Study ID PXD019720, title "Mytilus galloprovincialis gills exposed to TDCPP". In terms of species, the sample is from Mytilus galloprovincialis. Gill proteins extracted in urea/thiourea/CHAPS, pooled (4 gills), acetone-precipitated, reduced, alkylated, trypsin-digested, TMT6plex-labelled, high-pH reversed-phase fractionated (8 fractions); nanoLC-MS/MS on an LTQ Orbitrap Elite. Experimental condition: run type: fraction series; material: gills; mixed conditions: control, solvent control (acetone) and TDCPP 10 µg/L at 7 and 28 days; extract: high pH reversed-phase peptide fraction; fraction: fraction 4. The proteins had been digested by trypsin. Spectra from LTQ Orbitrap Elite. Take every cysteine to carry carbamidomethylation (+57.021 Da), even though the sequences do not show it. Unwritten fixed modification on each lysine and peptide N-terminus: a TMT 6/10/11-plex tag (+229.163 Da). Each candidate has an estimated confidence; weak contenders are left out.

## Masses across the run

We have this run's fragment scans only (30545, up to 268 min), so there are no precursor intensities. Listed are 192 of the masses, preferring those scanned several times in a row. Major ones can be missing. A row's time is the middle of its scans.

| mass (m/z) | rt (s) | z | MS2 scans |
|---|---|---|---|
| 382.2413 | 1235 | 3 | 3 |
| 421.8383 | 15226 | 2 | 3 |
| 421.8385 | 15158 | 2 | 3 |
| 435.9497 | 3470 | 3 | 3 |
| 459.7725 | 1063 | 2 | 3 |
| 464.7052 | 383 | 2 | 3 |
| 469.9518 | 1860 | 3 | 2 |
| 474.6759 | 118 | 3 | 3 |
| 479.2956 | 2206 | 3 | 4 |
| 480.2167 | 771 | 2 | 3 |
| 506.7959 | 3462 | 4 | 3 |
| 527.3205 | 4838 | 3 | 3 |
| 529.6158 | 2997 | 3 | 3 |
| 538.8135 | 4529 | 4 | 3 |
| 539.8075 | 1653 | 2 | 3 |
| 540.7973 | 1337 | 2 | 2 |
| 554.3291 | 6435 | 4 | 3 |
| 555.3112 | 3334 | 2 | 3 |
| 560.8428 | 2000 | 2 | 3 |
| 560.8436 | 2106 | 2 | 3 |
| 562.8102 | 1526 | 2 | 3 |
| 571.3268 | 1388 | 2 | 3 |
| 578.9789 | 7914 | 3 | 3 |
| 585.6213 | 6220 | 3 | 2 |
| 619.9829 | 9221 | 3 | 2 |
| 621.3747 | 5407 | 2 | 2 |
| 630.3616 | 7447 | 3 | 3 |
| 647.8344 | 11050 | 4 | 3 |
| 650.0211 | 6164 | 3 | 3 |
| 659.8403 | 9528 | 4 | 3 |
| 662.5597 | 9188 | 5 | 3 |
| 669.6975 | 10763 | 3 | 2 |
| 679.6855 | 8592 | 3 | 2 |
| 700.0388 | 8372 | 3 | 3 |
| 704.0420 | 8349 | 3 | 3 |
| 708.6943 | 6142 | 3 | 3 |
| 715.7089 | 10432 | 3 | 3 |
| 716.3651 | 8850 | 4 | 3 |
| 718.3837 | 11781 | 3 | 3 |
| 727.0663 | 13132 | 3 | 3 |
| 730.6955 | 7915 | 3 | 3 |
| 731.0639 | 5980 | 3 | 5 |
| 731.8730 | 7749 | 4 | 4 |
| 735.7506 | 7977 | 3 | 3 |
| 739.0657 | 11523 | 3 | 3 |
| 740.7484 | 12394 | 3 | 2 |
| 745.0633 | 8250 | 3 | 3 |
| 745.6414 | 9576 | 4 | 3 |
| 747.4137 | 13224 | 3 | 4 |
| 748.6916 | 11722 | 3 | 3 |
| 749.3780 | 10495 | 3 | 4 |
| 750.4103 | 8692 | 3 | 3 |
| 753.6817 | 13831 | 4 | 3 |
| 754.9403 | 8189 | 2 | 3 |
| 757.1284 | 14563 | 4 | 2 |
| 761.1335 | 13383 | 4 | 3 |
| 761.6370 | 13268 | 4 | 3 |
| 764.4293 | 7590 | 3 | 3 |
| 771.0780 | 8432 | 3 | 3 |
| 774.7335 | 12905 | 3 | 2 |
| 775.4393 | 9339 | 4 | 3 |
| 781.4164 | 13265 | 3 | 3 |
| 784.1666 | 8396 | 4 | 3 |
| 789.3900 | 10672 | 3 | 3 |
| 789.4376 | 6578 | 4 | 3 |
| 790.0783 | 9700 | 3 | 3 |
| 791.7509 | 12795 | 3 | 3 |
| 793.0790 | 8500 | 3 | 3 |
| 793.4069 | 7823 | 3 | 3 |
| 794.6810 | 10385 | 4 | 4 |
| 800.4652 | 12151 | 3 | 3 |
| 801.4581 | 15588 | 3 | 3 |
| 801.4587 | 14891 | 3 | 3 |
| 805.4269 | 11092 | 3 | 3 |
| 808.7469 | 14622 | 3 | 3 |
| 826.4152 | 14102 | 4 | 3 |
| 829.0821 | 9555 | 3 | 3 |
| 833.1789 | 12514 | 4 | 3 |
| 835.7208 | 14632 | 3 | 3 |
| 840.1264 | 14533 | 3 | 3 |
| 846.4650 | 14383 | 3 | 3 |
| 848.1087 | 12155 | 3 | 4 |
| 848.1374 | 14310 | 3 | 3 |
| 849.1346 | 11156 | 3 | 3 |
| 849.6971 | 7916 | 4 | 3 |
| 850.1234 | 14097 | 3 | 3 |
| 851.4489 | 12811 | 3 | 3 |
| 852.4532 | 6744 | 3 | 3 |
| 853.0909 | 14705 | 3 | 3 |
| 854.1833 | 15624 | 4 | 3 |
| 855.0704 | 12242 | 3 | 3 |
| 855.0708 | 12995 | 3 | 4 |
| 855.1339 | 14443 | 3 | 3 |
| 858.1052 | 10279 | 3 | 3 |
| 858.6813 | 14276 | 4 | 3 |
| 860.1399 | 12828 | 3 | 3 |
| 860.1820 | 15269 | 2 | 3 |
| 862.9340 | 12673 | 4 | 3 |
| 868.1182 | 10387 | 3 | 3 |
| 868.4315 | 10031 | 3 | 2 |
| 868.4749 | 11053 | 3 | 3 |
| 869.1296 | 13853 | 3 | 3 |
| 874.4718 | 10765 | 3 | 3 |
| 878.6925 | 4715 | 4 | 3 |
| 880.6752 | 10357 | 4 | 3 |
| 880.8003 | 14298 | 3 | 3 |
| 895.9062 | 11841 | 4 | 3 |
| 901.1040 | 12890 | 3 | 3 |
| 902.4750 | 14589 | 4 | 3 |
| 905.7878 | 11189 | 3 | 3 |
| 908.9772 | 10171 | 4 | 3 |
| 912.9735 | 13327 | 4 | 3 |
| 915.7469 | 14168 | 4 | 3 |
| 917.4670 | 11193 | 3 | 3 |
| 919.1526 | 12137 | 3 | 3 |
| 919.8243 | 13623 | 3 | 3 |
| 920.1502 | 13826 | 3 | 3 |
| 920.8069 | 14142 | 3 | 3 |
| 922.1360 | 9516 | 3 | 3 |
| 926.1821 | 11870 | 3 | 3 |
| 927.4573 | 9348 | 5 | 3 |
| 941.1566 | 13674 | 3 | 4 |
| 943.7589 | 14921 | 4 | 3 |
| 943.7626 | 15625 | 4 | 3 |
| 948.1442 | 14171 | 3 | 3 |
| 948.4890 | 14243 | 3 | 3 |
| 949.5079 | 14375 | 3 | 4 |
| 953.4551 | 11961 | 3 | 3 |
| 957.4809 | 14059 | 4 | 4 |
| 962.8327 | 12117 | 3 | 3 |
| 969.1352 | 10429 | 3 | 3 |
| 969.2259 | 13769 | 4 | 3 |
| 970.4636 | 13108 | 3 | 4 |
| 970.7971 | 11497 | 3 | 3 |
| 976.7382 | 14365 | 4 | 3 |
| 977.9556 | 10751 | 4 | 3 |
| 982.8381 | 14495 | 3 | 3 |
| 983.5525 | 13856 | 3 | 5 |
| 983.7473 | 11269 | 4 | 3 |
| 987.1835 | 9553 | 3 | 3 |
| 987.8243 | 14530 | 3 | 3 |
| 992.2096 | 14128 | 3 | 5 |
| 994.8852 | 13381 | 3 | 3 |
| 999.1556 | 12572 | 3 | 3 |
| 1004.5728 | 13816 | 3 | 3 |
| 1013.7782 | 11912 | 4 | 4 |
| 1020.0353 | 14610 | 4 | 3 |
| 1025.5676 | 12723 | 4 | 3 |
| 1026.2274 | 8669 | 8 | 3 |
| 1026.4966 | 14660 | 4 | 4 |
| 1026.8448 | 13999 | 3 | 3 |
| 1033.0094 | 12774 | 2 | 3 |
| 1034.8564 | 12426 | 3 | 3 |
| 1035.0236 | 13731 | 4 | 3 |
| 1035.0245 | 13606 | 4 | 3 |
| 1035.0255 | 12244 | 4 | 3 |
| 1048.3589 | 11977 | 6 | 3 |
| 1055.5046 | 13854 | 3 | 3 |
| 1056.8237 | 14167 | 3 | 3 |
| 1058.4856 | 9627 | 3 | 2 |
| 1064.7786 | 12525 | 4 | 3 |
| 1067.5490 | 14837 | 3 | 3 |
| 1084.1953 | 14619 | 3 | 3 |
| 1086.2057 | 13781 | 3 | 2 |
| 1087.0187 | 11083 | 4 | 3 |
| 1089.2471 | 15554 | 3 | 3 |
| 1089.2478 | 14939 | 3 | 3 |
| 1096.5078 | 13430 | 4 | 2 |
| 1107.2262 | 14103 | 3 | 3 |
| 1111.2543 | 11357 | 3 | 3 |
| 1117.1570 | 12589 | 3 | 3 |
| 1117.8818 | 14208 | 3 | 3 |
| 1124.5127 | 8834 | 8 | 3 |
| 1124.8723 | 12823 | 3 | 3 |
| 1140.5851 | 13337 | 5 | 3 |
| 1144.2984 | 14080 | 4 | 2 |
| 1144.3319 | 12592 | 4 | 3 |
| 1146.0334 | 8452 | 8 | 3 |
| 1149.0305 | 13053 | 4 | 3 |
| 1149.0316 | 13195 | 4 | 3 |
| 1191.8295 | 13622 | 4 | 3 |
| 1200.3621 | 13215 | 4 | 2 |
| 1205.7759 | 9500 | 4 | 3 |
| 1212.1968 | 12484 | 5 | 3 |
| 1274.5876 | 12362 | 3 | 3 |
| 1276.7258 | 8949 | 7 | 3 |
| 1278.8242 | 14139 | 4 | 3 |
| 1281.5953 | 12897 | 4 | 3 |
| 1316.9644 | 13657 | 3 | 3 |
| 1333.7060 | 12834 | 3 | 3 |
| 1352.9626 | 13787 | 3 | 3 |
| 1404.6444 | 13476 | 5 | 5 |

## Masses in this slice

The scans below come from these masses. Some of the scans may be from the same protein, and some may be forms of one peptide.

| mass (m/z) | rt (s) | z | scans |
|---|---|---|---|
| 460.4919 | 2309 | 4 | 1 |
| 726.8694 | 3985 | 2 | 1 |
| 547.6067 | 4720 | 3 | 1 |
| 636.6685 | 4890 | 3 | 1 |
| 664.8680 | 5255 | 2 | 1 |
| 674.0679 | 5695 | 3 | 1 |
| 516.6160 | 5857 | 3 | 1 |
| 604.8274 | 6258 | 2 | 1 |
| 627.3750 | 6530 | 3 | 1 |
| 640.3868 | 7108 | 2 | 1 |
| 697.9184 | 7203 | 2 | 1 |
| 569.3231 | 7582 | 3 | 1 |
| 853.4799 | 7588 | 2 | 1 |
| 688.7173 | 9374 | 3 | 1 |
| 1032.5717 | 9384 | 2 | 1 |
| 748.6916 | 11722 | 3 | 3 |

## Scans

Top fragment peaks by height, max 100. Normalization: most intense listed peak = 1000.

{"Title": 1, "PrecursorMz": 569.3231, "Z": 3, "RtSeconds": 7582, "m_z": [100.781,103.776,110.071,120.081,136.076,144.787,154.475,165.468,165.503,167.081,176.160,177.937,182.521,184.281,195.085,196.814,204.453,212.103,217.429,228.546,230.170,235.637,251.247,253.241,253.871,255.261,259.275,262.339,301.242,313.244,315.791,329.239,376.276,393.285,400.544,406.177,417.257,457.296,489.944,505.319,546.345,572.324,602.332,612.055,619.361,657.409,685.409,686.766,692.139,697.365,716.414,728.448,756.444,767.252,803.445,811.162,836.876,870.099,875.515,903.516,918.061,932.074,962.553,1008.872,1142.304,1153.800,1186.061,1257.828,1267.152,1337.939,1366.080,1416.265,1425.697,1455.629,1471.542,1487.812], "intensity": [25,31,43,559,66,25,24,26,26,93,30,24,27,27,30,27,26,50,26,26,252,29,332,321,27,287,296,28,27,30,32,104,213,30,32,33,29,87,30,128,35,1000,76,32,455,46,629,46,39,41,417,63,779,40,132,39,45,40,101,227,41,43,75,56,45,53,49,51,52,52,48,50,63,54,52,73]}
Interpretation: VQDLAFSPNEK (very high, 99%)
Protein: Cilia- and flagella-associated protein 52 (MGAL_10B001366, A0A8B6F1U6)
Annotated peaks:
120.08  immonium F
212.10  internal PN
230.17  intact tag
301.24  a1
329.24  b1
376.28  y1
457.30  b2
505.32  y2
572.32  b3
602.33  y3-NH3
619.36  y3
657.41  a4
685.41  b4
716.41  y4
728.45  a5
756.44  b5
803.45  y5
875.52  a6
903.52  b6

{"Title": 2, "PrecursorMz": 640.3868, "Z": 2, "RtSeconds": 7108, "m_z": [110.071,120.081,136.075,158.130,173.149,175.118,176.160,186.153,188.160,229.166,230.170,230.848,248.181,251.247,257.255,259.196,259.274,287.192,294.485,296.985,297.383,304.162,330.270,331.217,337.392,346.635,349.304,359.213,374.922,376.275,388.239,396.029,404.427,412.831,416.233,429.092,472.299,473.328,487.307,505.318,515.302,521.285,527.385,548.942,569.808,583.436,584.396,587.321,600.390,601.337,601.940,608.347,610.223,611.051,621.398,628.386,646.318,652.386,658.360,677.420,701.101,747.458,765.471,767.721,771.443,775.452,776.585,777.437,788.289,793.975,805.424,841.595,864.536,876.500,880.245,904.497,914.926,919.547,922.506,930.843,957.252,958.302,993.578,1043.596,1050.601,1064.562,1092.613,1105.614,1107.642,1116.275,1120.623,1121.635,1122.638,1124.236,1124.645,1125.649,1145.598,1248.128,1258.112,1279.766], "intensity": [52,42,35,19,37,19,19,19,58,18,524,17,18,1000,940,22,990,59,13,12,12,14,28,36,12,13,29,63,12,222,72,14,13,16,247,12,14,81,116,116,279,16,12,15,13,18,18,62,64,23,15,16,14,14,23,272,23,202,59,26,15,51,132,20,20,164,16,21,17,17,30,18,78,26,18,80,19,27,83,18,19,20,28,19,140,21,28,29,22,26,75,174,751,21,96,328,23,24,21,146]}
Interpretation: GEVLFEK (very high, 99%)
Protein: Cilia- and flagella-associated protein 52 (MGAL_10B001366, A0A8B6F1U6)
Annotated peaks:
120.08  immonium F
230.17  intact tag
259.20  a1
287.19  b1
376.28  y1
388.24  a2
416.23  b2
487.31  a3
505.32  y2
515.30  b3
600.39  a4
628.39  b4
652.39  y3
747.46  y4-H2O
765.47  y4
775.45  b5
864.54  y5
876.50  a6
904.50  b6
993.58  y6
1279.77  p

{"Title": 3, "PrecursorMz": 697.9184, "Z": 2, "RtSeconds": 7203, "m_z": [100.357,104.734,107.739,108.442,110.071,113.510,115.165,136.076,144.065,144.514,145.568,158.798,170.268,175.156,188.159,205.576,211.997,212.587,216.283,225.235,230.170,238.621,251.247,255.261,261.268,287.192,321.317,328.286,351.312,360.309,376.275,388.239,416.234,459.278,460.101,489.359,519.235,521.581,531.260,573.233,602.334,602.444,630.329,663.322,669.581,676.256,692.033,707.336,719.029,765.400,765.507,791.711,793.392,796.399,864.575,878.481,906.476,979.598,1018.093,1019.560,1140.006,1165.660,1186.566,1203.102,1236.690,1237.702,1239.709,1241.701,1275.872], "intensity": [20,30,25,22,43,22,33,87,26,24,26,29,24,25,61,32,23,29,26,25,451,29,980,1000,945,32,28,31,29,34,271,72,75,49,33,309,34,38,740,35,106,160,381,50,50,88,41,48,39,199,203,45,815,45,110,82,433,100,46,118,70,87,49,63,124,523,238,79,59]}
Interpretation: GEDVYIIK (very high, 99%)
Protein: Cilia- and flagella-associated protein 52 (MGAL_10B001366, A0A8B6F1U6)
Annotated peaks:
136.08  immonium Y
230.17  intact tag
287.19  b1
376.28  y1
388.24  a2
416.23  b2
489.36  y2
531.26  b3
602.33  a4
602.44  y3
630.33  b4
765.40  a5
765.51  y4
793.39  b5
864.58  y5
878.48  a6
906.48  b6
979.60  y6
1019.56  b7

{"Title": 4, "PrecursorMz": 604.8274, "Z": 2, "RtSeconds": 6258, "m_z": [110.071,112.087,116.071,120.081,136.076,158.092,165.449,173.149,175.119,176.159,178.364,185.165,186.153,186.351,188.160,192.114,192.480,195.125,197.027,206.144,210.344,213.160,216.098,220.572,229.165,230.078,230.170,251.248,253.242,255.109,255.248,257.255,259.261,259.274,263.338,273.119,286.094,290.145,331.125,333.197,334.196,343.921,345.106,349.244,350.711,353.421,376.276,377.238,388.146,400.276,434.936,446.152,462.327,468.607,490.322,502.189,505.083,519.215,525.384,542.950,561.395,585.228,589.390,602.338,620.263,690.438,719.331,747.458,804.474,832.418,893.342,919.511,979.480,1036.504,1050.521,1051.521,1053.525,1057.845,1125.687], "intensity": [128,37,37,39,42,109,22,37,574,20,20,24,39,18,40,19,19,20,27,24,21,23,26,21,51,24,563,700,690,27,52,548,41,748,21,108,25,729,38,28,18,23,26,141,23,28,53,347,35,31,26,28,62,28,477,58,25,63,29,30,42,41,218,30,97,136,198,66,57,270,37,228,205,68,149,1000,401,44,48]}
Interpretation: FLVTGGDDR (very high, 99%)
Protein: Cilia- and flagella-associated protein 52 (MGAL_10B001366, A0A8B6F1U6)
Annotated peaks:
112.09  immonium R-NH3
120.08  immonium F
158.09  y1-NH3
175.12  y1
216.10  internal TGG
230.08  internal GGD
230.17  intact tag
273.12  y2-NH3
290.15  y2
331.13  internal TGGD
345.11  internal GGDD
349.24  a1
377.24  b1
388.15  y3-NH3
462.33  a2
490.32  b2
502.19  y5-NH3
519.22  y5
561.40  a3
589.39  b3
620.26  y6
690.44  b4
719.33  y7
747.46  b5
804.47  b6
832.42  y8
919.51  b7

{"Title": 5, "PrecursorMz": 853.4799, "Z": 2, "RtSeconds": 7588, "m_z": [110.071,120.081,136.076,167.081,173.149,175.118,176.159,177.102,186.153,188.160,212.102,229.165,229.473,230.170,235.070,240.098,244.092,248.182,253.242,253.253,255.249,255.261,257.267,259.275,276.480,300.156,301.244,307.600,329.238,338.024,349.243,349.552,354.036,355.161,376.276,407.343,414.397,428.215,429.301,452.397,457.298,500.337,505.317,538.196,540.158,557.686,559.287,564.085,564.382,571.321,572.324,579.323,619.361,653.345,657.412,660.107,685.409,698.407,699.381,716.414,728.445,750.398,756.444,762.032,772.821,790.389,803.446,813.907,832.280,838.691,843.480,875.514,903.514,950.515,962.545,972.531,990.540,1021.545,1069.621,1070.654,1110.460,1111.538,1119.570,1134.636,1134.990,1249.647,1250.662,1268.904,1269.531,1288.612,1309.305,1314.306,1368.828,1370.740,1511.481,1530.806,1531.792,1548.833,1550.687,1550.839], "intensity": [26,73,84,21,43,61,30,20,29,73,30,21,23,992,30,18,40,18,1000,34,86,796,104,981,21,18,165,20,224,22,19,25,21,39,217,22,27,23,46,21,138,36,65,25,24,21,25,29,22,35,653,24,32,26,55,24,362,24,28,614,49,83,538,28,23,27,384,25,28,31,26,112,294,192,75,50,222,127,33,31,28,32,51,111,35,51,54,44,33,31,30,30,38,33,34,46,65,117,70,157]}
The same neutral mass as scan 1, in a different charge state and at about the same time. The peaks in common include that scan's b4, b5, b6, y1, y2, y3, y4 and y5.
Interpretation: VQDLAFSPNEK (very high, 99%)
Protein: Cilia- and flagella-associated protein 52 (MGAL_10B001366, A0A8B6F1U6)
Annotated peaks:
120.08  immonium F
212.10  internal PN
230.17  intact tag
244.09  internal QD
300.16  internal DLA
301.24  a1
329.24  b1
376.28  y1
428.22  internal QDLA
429.30  a2
457.30  b2
505.32  y2
572.32  b3
619.36  y3
657.41  a4
685.41  b4
698.41  y4-H2O
699.38  y4-NH3
716.41  y4
728.45  a5
756.44  b5
803.45  y5
875.51  a6
903.51  b6
950.52  y6
962.55  a7
972.53  b7-H2O
990.54  b7
1021.55  y7
1134.64  y8

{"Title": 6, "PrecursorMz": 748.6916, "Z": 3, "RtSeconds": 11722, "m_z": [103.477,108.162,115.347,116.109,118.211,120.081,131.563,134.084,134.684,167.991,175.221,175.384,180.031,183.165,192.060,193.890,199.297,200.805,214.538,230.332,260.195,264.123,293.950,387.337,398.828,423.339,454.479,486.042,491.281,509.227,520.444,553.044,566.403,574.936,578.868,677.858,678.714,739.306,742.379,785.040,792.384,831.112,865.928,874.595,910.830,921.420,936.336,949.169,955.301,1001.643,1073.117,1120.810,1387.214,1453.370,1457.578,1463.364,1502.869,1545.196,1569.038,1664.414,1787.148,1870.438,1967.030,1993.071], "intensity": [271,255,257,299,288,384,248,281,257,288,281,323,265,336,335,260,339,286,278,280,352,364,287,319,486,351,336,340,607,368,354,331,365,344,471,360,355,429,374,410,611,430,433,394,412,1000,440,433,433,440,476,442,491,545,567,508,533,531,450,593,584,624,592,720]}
Interpretation: GGFWDEFEQLQQM[+15.9949]EVR (low, 60%)
Protein: protein-tyrosine-phosphatase (MGAL_10B073962, A0A8B6CWI5), if the peptide is right
Annotated peaks:
120.08  immonium F
491.28  b3
742.38  y6-CH4SO
792.38  b5
921.42  b6

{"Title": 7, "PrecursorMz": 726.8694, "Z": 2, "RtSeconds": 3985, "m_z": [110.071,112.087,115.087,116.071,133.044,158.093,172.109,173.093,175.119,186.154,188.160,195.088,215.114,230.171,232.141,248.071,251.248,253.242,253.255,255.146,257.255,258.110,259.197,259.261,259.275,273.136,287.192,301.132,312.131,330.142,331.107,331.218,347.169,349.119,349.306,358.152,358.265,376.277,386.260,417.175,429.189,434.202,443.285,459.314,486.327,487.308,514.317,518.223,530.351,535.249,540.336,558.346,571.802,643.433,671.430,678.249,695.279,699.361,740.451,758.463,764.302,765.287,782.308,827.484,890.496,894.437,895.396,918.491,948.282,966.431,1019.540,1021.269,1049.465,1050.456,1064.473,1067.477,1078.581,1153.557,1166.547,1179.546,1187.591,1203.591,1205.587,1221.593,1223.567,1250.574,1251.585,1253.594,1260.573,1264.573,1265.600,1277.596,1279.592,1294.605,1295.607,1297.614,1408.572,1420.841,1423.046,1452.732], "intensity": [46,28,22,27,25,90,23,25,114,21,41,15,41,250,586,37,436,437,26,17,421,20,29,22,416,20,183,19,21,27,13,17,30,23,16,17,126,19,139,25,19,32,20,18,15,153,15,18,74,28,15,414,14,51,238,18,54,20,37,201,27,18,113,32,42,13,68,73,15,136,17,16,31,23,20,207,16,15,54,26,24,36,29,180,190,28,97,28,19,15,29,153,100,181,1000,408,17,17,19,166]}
Interpretation: GVTAISCTSDGR (very high, 99%)
Protein: Cilia- and flagella-associated protein 52 (MGAL_10B001366, A0A8B6F1U6)
Annotated peaks:
112.09  immonium R-NH3
133.04  immonium C(cam)
158.09  y1-NH3
175.12  y1
215.11  y2-NH3
230.17  intact tag
232.14  y2
259.20  a1
287.19  b1
330.14  y3-NH3
331.11  internal SCT-H2O
347.17  y3
349.12  internal SCT
358.27  a2
386.26  b2
417.18  y4-NH3
434.20  y4
459.31  a3
487.31  b3
518.22  y5-NH3
530.35  a4
535.25  y5
540.34  b4-H2O
558.35  b4
643.43  a5
671.43  b5
678.25  y6-NH3
695.28  y6
740.45  b6-H2O
758.46  b6
764.30  y7-H2O
765.29  y7-NH3
782.31  y7
890.50  a7
895.40  y8
918.49  b7
966.43  y9
1019.54  b8
1049.47  y10-H2O
1050.46  y10-NH3
1067.48  y10
1166.55  y11
1203.59  b10-H2O
1221.59  b10
1452.73  p

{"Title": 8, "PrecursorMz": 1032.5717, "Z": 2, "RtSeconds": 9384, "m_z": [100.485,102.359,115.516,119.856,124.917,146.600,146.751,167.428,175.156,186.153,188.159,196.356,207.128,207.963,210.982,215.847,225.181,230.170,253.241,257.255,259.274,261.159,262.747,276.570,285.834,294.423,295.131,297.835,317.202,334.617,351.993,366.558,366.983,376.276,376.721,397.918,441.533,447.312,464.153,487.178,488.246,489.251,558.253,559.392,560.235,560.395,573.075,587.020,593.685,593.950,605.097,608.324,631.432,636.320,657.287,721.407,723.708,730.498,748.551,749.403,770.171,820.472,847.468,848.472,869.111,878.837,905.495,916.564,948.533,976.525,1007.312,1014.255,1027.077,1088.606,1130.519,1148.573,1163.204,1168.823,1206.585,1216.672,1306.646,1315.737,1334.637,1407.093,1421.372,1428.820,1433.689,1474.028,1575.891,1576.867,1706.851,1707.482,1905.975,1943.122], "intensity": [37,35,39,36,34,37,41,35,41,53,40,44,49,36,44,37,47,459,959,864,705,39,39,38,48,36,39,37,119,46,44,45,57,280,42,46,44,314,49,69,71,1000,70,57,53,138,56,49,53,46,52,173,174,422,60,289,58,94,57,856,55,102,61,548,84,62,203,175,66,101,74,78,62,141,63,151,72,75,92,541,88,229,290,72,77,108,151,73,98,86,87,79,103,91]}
Interpretation: SGDFLVGAGDGEVALAK (very high, 99%)
Protein: Cilia- and flagella-associated protein 52 (MGAL_10B001366, A0A8B6F1U6)
Annotated peaks:
230.17  intact tag
261.16  internal FL
317.20  b1
376.28  y1
447.31  y2
489.25  b3
560.40  y3
608.32  a4
631.43  y4
636.32  b4
721.41  a5
730.50  y5
749.40  b5
820.47  a6
848.47  b6
905.50  b7
916.56  y7
948.53  a8
976.53  b8
1088.61  y9
1148.57  b10
1216.67  y11
1306.65  a12
1315.74  y12
1334.64  b12
1428.82  y13
1433.69  b13
1575.89  y14

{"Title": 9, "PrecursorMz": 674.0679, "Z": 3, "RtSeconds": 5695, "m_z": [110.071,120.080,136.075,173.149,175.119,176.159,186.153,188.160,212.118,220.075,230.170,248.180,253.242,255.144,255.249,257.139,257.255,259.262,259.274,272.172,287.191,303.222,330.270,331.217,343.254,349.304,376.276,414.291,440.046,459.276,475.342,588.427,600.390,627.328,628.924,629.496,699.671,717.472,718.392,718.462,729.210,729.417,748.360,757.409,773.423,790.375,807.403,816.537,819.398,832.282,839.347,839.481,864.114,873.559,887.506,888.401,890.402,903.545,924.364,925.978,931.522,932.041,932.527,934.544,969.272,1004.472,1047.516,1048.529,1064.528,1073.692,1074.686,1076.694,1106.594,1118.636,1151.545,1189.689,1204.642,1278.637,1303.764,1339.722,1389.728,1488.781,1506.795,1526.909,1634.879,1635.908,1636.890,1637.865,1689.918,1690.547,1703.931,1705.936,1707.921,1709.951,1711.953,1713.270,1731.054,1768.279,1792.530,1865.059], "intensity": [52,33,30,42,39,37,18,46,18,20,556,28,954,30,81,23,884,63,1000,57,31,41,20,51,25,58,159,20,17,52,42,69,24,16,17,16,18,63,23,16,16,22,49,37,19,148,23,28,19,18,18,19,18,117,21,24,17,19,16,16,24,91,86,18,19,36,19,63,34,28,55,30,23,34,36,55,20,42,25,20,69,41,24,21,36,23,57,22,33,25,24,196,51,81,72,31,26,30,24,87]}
Interpretation: TQTDDKGVELVK (high, 90%)
Protein: Cilia- and flagella-associated protein 52 (MGAL_10B001366, A0A8B6F1U6)
Annotated peaks:
230.17  intact tag
303.22  a1
331.22  b1
376.28  y1
459.28  b2
475.34  y2
588.43  y3
717.47  y4
773.42  b10²⁺
790.38  b5
816.54  y5
873.56  y6

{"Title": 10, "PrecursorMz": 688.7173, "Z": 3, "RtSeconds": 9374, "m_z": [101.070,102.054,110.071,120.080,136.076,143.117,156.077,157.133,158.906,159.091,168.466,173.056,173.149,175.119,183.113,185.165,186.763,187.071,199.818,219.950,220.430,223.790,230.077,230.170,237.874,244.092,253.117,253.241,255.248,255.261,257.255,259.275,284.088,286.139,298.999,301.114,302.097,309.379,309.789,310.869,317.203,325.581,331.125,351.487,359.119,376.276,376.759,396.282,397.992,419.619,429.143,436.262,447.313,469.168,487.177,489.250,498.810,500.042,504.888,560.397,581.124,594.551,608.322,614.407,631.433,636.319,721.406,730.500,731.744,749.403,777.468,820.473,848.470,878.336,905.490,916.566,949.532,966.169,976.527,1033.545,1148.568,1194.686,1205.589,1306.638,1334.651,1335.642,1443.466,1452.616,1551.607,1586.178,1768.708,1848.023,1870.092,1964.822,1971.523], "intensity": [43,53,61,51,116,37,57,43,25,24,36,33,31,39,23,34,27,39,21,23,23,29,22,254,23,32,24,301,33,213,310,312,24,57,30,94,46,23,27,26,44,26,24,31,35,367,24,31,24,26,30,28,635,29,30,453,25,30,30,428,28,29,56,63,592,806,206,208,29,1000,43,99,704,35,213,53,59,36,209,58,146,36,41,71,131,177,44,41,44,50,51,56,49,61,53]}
The same neutral mass as scan 8, at another charge and at about the same time. Recurring here: that scan's b10, b12, y1, y2, y3, y4, y5 and y7.
Interpretation: SGDFLVGAGDGEVALAK (very high, 99%)
Protein: Cilia- and flagella-associated protein 52 (MGAL_10B001366, A0A8B6F1U6)
Annotated peaks:
102.05  immonium E
120.08  immonium F
173.06  internal GD
187.07  internal GE
230.08  internal GDG
230.17  intact tag
244.09  internal AGD
284.09  internal DGE-H2O
286.14  internal GEV
301.11  internal GAGD
302.10  internal DGE
317.20  b1
359.12  internal GDGE
376.28  y1
447.31  y2
489.25  b3
560.40  y3
608.32  a4
614.41  y4-NH3
631.43  y4
636.32  b4
721.41  a5
730.50  y5
749.40  b5
820.47  a6
848.47  b6
905.49  b7
916.57  y7
976.53  b8
1033.55  b9
1148.57  b10
1205.59  b11
1306.64  a12
1334.65  b12
1335.64  b12 iso1

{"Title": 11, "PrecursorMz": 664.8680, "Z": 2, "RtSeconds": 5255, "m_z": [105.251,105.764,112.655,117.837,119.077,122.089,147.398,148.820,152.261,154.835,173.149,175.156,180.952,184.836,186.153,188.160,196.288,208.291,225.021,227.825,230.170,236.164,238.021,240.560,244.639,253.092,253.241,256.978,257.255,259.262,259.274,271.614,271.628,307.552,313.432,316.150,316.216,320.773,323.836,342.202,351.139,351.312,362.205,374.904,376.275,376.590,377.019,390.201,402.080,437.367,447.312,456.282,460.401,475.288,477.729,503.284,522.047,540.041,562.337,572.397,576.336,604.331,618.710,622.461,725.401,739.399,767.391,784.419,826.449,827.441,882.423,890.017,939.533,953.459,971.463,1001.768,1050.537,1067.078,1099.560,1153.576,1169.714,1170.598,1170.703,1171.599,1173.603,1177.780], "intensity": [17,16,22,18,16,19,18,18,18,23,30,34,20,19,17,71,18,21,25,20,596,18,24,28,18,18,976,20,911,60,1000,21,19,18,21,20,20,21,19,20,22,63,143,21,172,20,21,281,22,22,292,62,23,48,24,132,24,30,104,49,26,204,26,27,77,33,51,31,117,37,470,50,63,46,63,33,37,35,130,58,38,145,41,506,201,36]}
Interpretation: CLTYDAK (very high, 99%)
Protein: Cilia- and flagella-associated protein 52 (MGAL_10B001366, A0A8B6F1U6)
Annotated peaks:
230.17  intact tag
362.21  a1
376.28  y1
390.20  b1
447.31  y2
475.29  a2
503.28  b2
562.34  y3
576.34  a3
604.33  b3
725.40  y4
739.40  a4
767.39  b4
826.45  y5
882.42  b5
939.53  y6
953.46  b6

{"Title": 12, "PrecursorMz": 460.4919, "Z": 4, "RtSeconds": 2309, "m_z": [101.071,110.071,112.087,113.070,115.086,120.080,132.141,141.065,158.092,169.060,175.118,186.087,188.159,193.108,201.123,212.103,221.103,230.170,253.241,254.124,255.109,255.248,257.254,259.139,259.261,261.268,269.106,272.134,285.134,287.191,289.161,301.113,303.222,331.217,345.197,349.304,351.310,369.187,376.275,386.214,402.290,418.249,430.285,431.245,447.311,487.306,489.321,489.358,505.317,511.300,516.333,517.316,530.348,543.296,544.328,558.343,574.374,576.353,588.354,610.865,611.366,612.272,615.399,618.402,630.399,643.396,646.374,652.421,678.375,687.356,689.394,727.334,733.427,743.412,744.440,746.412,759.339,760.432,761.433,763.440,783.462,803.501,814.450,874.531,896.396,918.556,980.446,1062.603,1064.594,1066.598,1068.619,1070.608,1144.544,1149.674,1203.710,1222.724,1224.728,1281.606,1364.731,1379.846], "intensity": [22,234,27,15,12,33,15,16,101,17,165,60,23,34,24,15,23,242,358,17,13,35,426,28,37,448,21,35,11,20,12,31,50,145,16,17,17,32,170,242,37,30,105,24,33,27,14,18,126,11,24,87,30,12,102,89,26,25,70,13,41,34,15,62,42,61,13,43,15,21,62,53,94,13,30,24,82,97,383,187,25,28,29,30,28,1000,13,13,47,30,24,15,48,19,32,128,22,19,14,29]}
Interpretation: TVQHFNRPEDPNR (very high, 99%)
Protein: Uncharacterized protein (MGAL_10B091031, A0A8B6BW23)
Annotated peaks:
101.07  immonium Q
110.07  immonium H
112.09  immonium R-NH3
120.08  immonium F
158.09  y1-NH3
175.12  y1
230.17  intact tag
272.13  y2-NH3
289.16  y2
303.22  a1
331.22  b1
369.19  y3-NH3
386.21  y3
402.29  a2
430.29  b2
530.35  a3
558.34  b3
612.27  y5-H2O
678.38  b4-NH3
727.33  y6
980.45  y8-NH3
1144.54  y9
1281.61  y10

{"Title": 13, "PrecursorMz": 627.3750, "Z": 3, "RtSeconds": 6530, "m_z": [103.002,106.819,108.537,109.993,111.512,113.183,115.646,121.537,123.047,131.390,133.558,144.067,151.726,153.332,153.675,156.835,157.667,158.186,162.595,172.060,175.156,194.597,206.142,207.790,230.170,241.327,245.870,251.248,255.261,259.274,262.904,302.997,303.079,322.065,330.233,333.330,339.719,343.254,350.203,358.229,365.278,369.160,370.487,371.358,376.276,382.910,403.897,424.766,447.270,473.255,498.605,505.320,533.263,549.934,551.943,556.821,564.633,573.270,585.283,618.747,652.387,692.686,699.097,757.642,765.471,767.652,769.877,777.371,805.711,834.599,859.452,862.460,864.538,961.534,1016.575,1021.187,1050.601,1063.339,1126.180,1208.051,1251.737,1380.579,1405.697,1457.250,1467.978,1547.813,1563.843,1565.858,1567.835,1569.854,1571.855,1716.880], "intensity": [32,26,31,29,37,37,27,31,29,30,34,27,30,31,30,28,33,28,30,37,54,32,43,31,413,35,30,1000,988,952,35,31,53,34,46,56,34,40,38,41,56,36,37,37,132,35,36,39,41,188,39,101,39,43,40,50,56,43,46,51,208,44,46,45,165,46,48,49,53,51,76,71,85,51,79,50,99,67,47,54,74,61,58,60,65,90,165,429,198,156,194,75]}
Relative to scan 2, this peptide measures about 600.34 Da heavier. The peaks in common include scan 2's y1, y2, y3, y4 and y5. Shifted by that mass: scan 2's b2 to 1016.58 (b5 here).
Interpretation: QDKGEVLFEK (high, 90%)
Protein: Cilia- and flagella-associated protein 52 (MGAL_10B001366, A0A8B6F1U6)
Annotated peaks:
230.17  intact tag
330.23  a1
358.23  b1
376.28  y1
473.26  b2
505.32  y2
652.39  y3
765.47  y4
864.54  y5
1016.58  b5
1050.60  y7

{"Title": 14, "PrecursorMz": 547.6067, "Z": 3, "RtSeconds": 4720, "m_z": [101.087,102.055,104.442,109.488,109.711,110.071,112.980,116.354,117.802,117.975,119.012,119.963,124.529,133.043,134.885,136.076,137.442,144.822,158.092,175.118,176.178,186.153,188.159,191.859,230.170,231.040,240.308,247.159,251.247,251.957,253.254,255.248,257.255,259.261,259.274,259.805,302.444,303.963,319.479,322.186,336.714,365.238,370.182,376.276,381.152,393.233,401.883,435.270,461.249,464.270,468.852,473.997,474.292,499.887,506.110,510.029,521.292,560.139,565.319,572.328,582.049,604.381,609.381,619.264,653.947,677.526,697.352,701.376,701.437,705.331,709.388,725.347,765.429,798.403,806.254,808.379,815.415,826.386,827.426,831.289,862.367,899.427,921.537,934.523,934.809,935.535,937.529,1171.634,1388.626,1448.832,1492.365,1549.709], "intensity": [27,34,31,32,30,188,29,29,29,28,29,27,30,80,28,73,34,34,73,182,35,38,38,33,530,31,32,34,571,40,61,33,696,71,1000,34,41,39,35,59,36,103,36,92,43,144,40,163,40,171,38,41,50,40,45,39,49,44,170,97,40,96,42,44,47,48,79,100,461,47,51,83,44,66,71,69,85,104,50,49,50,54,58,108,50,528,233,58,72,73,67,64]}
Interpretation: YATCTNEHLFR (very high, 99%)
Protein: Uncharacterized protein (MGAL_10B091031, A0A8B6BW23)
Annotated peaks:
102.06  immonium E
110.07  immonium H
133.04  immonium C(cam)
136.08  immonium Y
158.09  y1-NH3
175.12  y1
230.17  intact tag
322.19  y2
365.24  a1
381.15  internal NEH
393.23  b1
435.27  y3
464.27  b2
565.32  b3
572.33  y4
697.35  a4
701.38  y5
725.35  b4
808.38  b5-H2O
815.42  y6
899.43  y7-NH3

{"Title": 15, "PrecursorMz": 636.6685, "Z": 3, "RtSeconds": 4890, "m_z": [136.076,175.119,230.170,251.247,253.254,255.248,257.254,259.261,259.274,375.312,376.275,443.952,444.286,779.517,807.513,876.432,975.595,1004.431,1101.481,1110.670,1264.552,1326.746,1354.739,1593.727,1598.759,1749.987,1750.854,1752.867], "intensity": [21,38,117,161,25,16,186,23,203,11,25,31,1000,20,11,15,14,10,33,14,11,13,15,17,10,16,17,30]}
Interpretation: GKYPAYSEYTDR (high, 90%)
Protein: Uncharacterized protein (MGAL_10B091031, A0A8B6BW23)
Annotated peaks:
136.08  immonium Y
175.12  y1
230.17  intact tag
779.52  a3
807.51  b3
975.60  b5
1004.43  y8
1101.48  y9
1264.55  y10
1326.75  a8
1354.74  b8

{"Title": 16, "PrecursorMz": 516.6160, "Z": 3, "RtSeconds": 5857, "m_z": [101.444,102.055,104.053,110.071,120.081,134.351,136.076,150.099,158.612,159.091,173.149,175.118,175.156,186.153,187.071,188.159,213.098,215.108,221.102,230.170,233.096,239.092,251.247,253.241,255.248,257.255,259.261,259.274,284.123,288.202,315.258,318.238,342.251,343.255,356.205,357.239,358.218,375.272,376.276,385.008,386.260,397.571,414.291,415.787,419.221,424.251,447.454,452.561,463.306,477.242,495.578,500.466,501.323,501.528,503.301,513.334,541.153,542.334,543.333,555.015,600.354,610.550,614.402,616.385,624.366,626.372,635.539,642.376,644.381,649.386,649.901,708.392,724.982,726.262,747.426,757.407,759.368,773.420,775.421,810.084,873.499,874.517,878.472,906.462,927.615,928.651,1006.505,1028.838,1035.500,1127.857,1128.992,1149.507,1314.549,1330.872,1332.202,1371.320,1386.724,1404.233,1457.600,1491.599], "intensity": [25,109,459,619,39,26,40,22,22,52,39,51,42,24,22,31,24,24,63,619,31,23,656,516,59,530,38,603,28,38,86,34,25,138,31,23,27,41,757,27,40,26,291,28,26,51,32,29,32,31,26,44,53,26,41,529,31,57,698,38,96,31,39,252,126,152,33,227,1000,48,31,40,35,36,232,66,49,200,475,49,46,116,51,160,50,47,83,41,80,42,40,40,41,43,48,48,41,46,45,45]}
Interpretation: LAETMMEHK (very high, 99%)
Protein: Cilia- and flagella-associated protein 52 (MGAL_10B001366, A0A8B6F1U6)
Annotated peaks:
102.06  immonium E
104.05  immonium M
110.07  immonium H
230.17  intact tag
233.10  internal TM
315.26  a1
343.26  b1
376.28  y1
414.29  b2
513.33  y2
543.33  b3
616.39  a4
624.37  y3-H2O
626.37  b4-H2O
642.38  y3
644.38  b4
747.43  a5
757.41  b5-H2O
773.42  y4
775.42  b5
878.47  a6
906.46  b6
1035.50  b7

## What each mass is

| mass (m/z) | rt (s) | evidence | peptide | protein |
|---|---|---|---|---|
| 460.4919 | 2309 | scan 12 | TVQHFNRPEDPNR | Uncharacterized protein (A0A8B6BW23) |
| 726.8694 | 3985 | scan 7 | GVTAISCTSDGR | Cilia- and flagella-associated protein 52 (A0A8B6F1U6) |
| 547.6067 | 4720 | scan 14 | YATCTNEHLFR | Uncharacterized protein (A0A8B6BW23) |
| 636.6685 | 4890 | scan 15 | GKYPAYSEYTDR | Uncharacterized protein (A0A8B6BW23) |
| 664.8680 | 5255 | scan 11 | CLTYDAK | Cilia- and flagella-associated protein 52 (A0A8B6F1U6) |
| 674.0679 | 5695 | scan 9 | TQTDDKGVELVK | Cilia- and flagella-associated protein 52 (A0A8B6F1U6) |
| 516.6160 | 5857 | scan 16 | LAETMMEHK | Cilia- and flagella-associated protein 52 (A0A8B6F1U6) |
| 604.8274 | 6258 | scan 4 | FLVTGGDDR | Cilia- and flagella-associated protein 52 (A0A8B6F1U6) |
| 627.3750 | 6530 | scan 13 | QDKGEVLFEK | Cilia- and flagella-associated protein 52 (A0A8B6F1U6) |
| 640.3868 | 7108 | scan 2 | GEVLFEK | Cilia- and flagella-associated protein 52 (A0A8B6F1U6) |
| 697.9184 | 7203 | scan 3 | GEDVYIIK | Cilia- and flagella-associated protein 52 (A0A8B6F1U6) |
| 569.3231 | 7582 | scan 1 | VQDLAFSPNEK | Cilia- and flagella-associated protein 52 (A0A8B6F1U6) |
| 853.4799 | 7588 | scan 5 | VQDLAFSPNEK | Cilia- and flagella-associated protein 52 (A0A8B6F1U6) |
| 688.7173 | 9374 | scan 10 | SGDFLVGAGDGEVALAK | Cilia- and flagella-associated protein 52 (A0A8B6F1U6) |
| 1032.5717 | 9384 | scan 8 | SGDFLVGAGDGEVALAK | Cilia- and flagella-associated protein 52 (A0A8B6F1U6) |
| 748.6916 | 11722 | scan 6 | GGFWDEFEQLQQM[+15.9949]EVR (uncertain) | protein-tyrosine-phosphatase (A0A8B6CWI5), if the peptide is right |

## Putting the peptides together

- Scans 1, 2, 3, 4, 5, 7, 8, 9, 10, 11, 13 and 16: 10 peptides of Cilia- and flagella-associated protein 52 (MGAL_10B001366, A0A8B6F1U6). These scans cover residues 112-122, 261-277, 282-291, 359-370, 465-476, 500-516, 562-568 and 614-622 of its 677 residues.
- Scans 12, 14 and 15: 3 peptides of Uncharacterized protein (MGAL_10B091031, A0A8B6BW23). These scans cover residues 57-67, 109-121 and 201-212 of its 247 residues.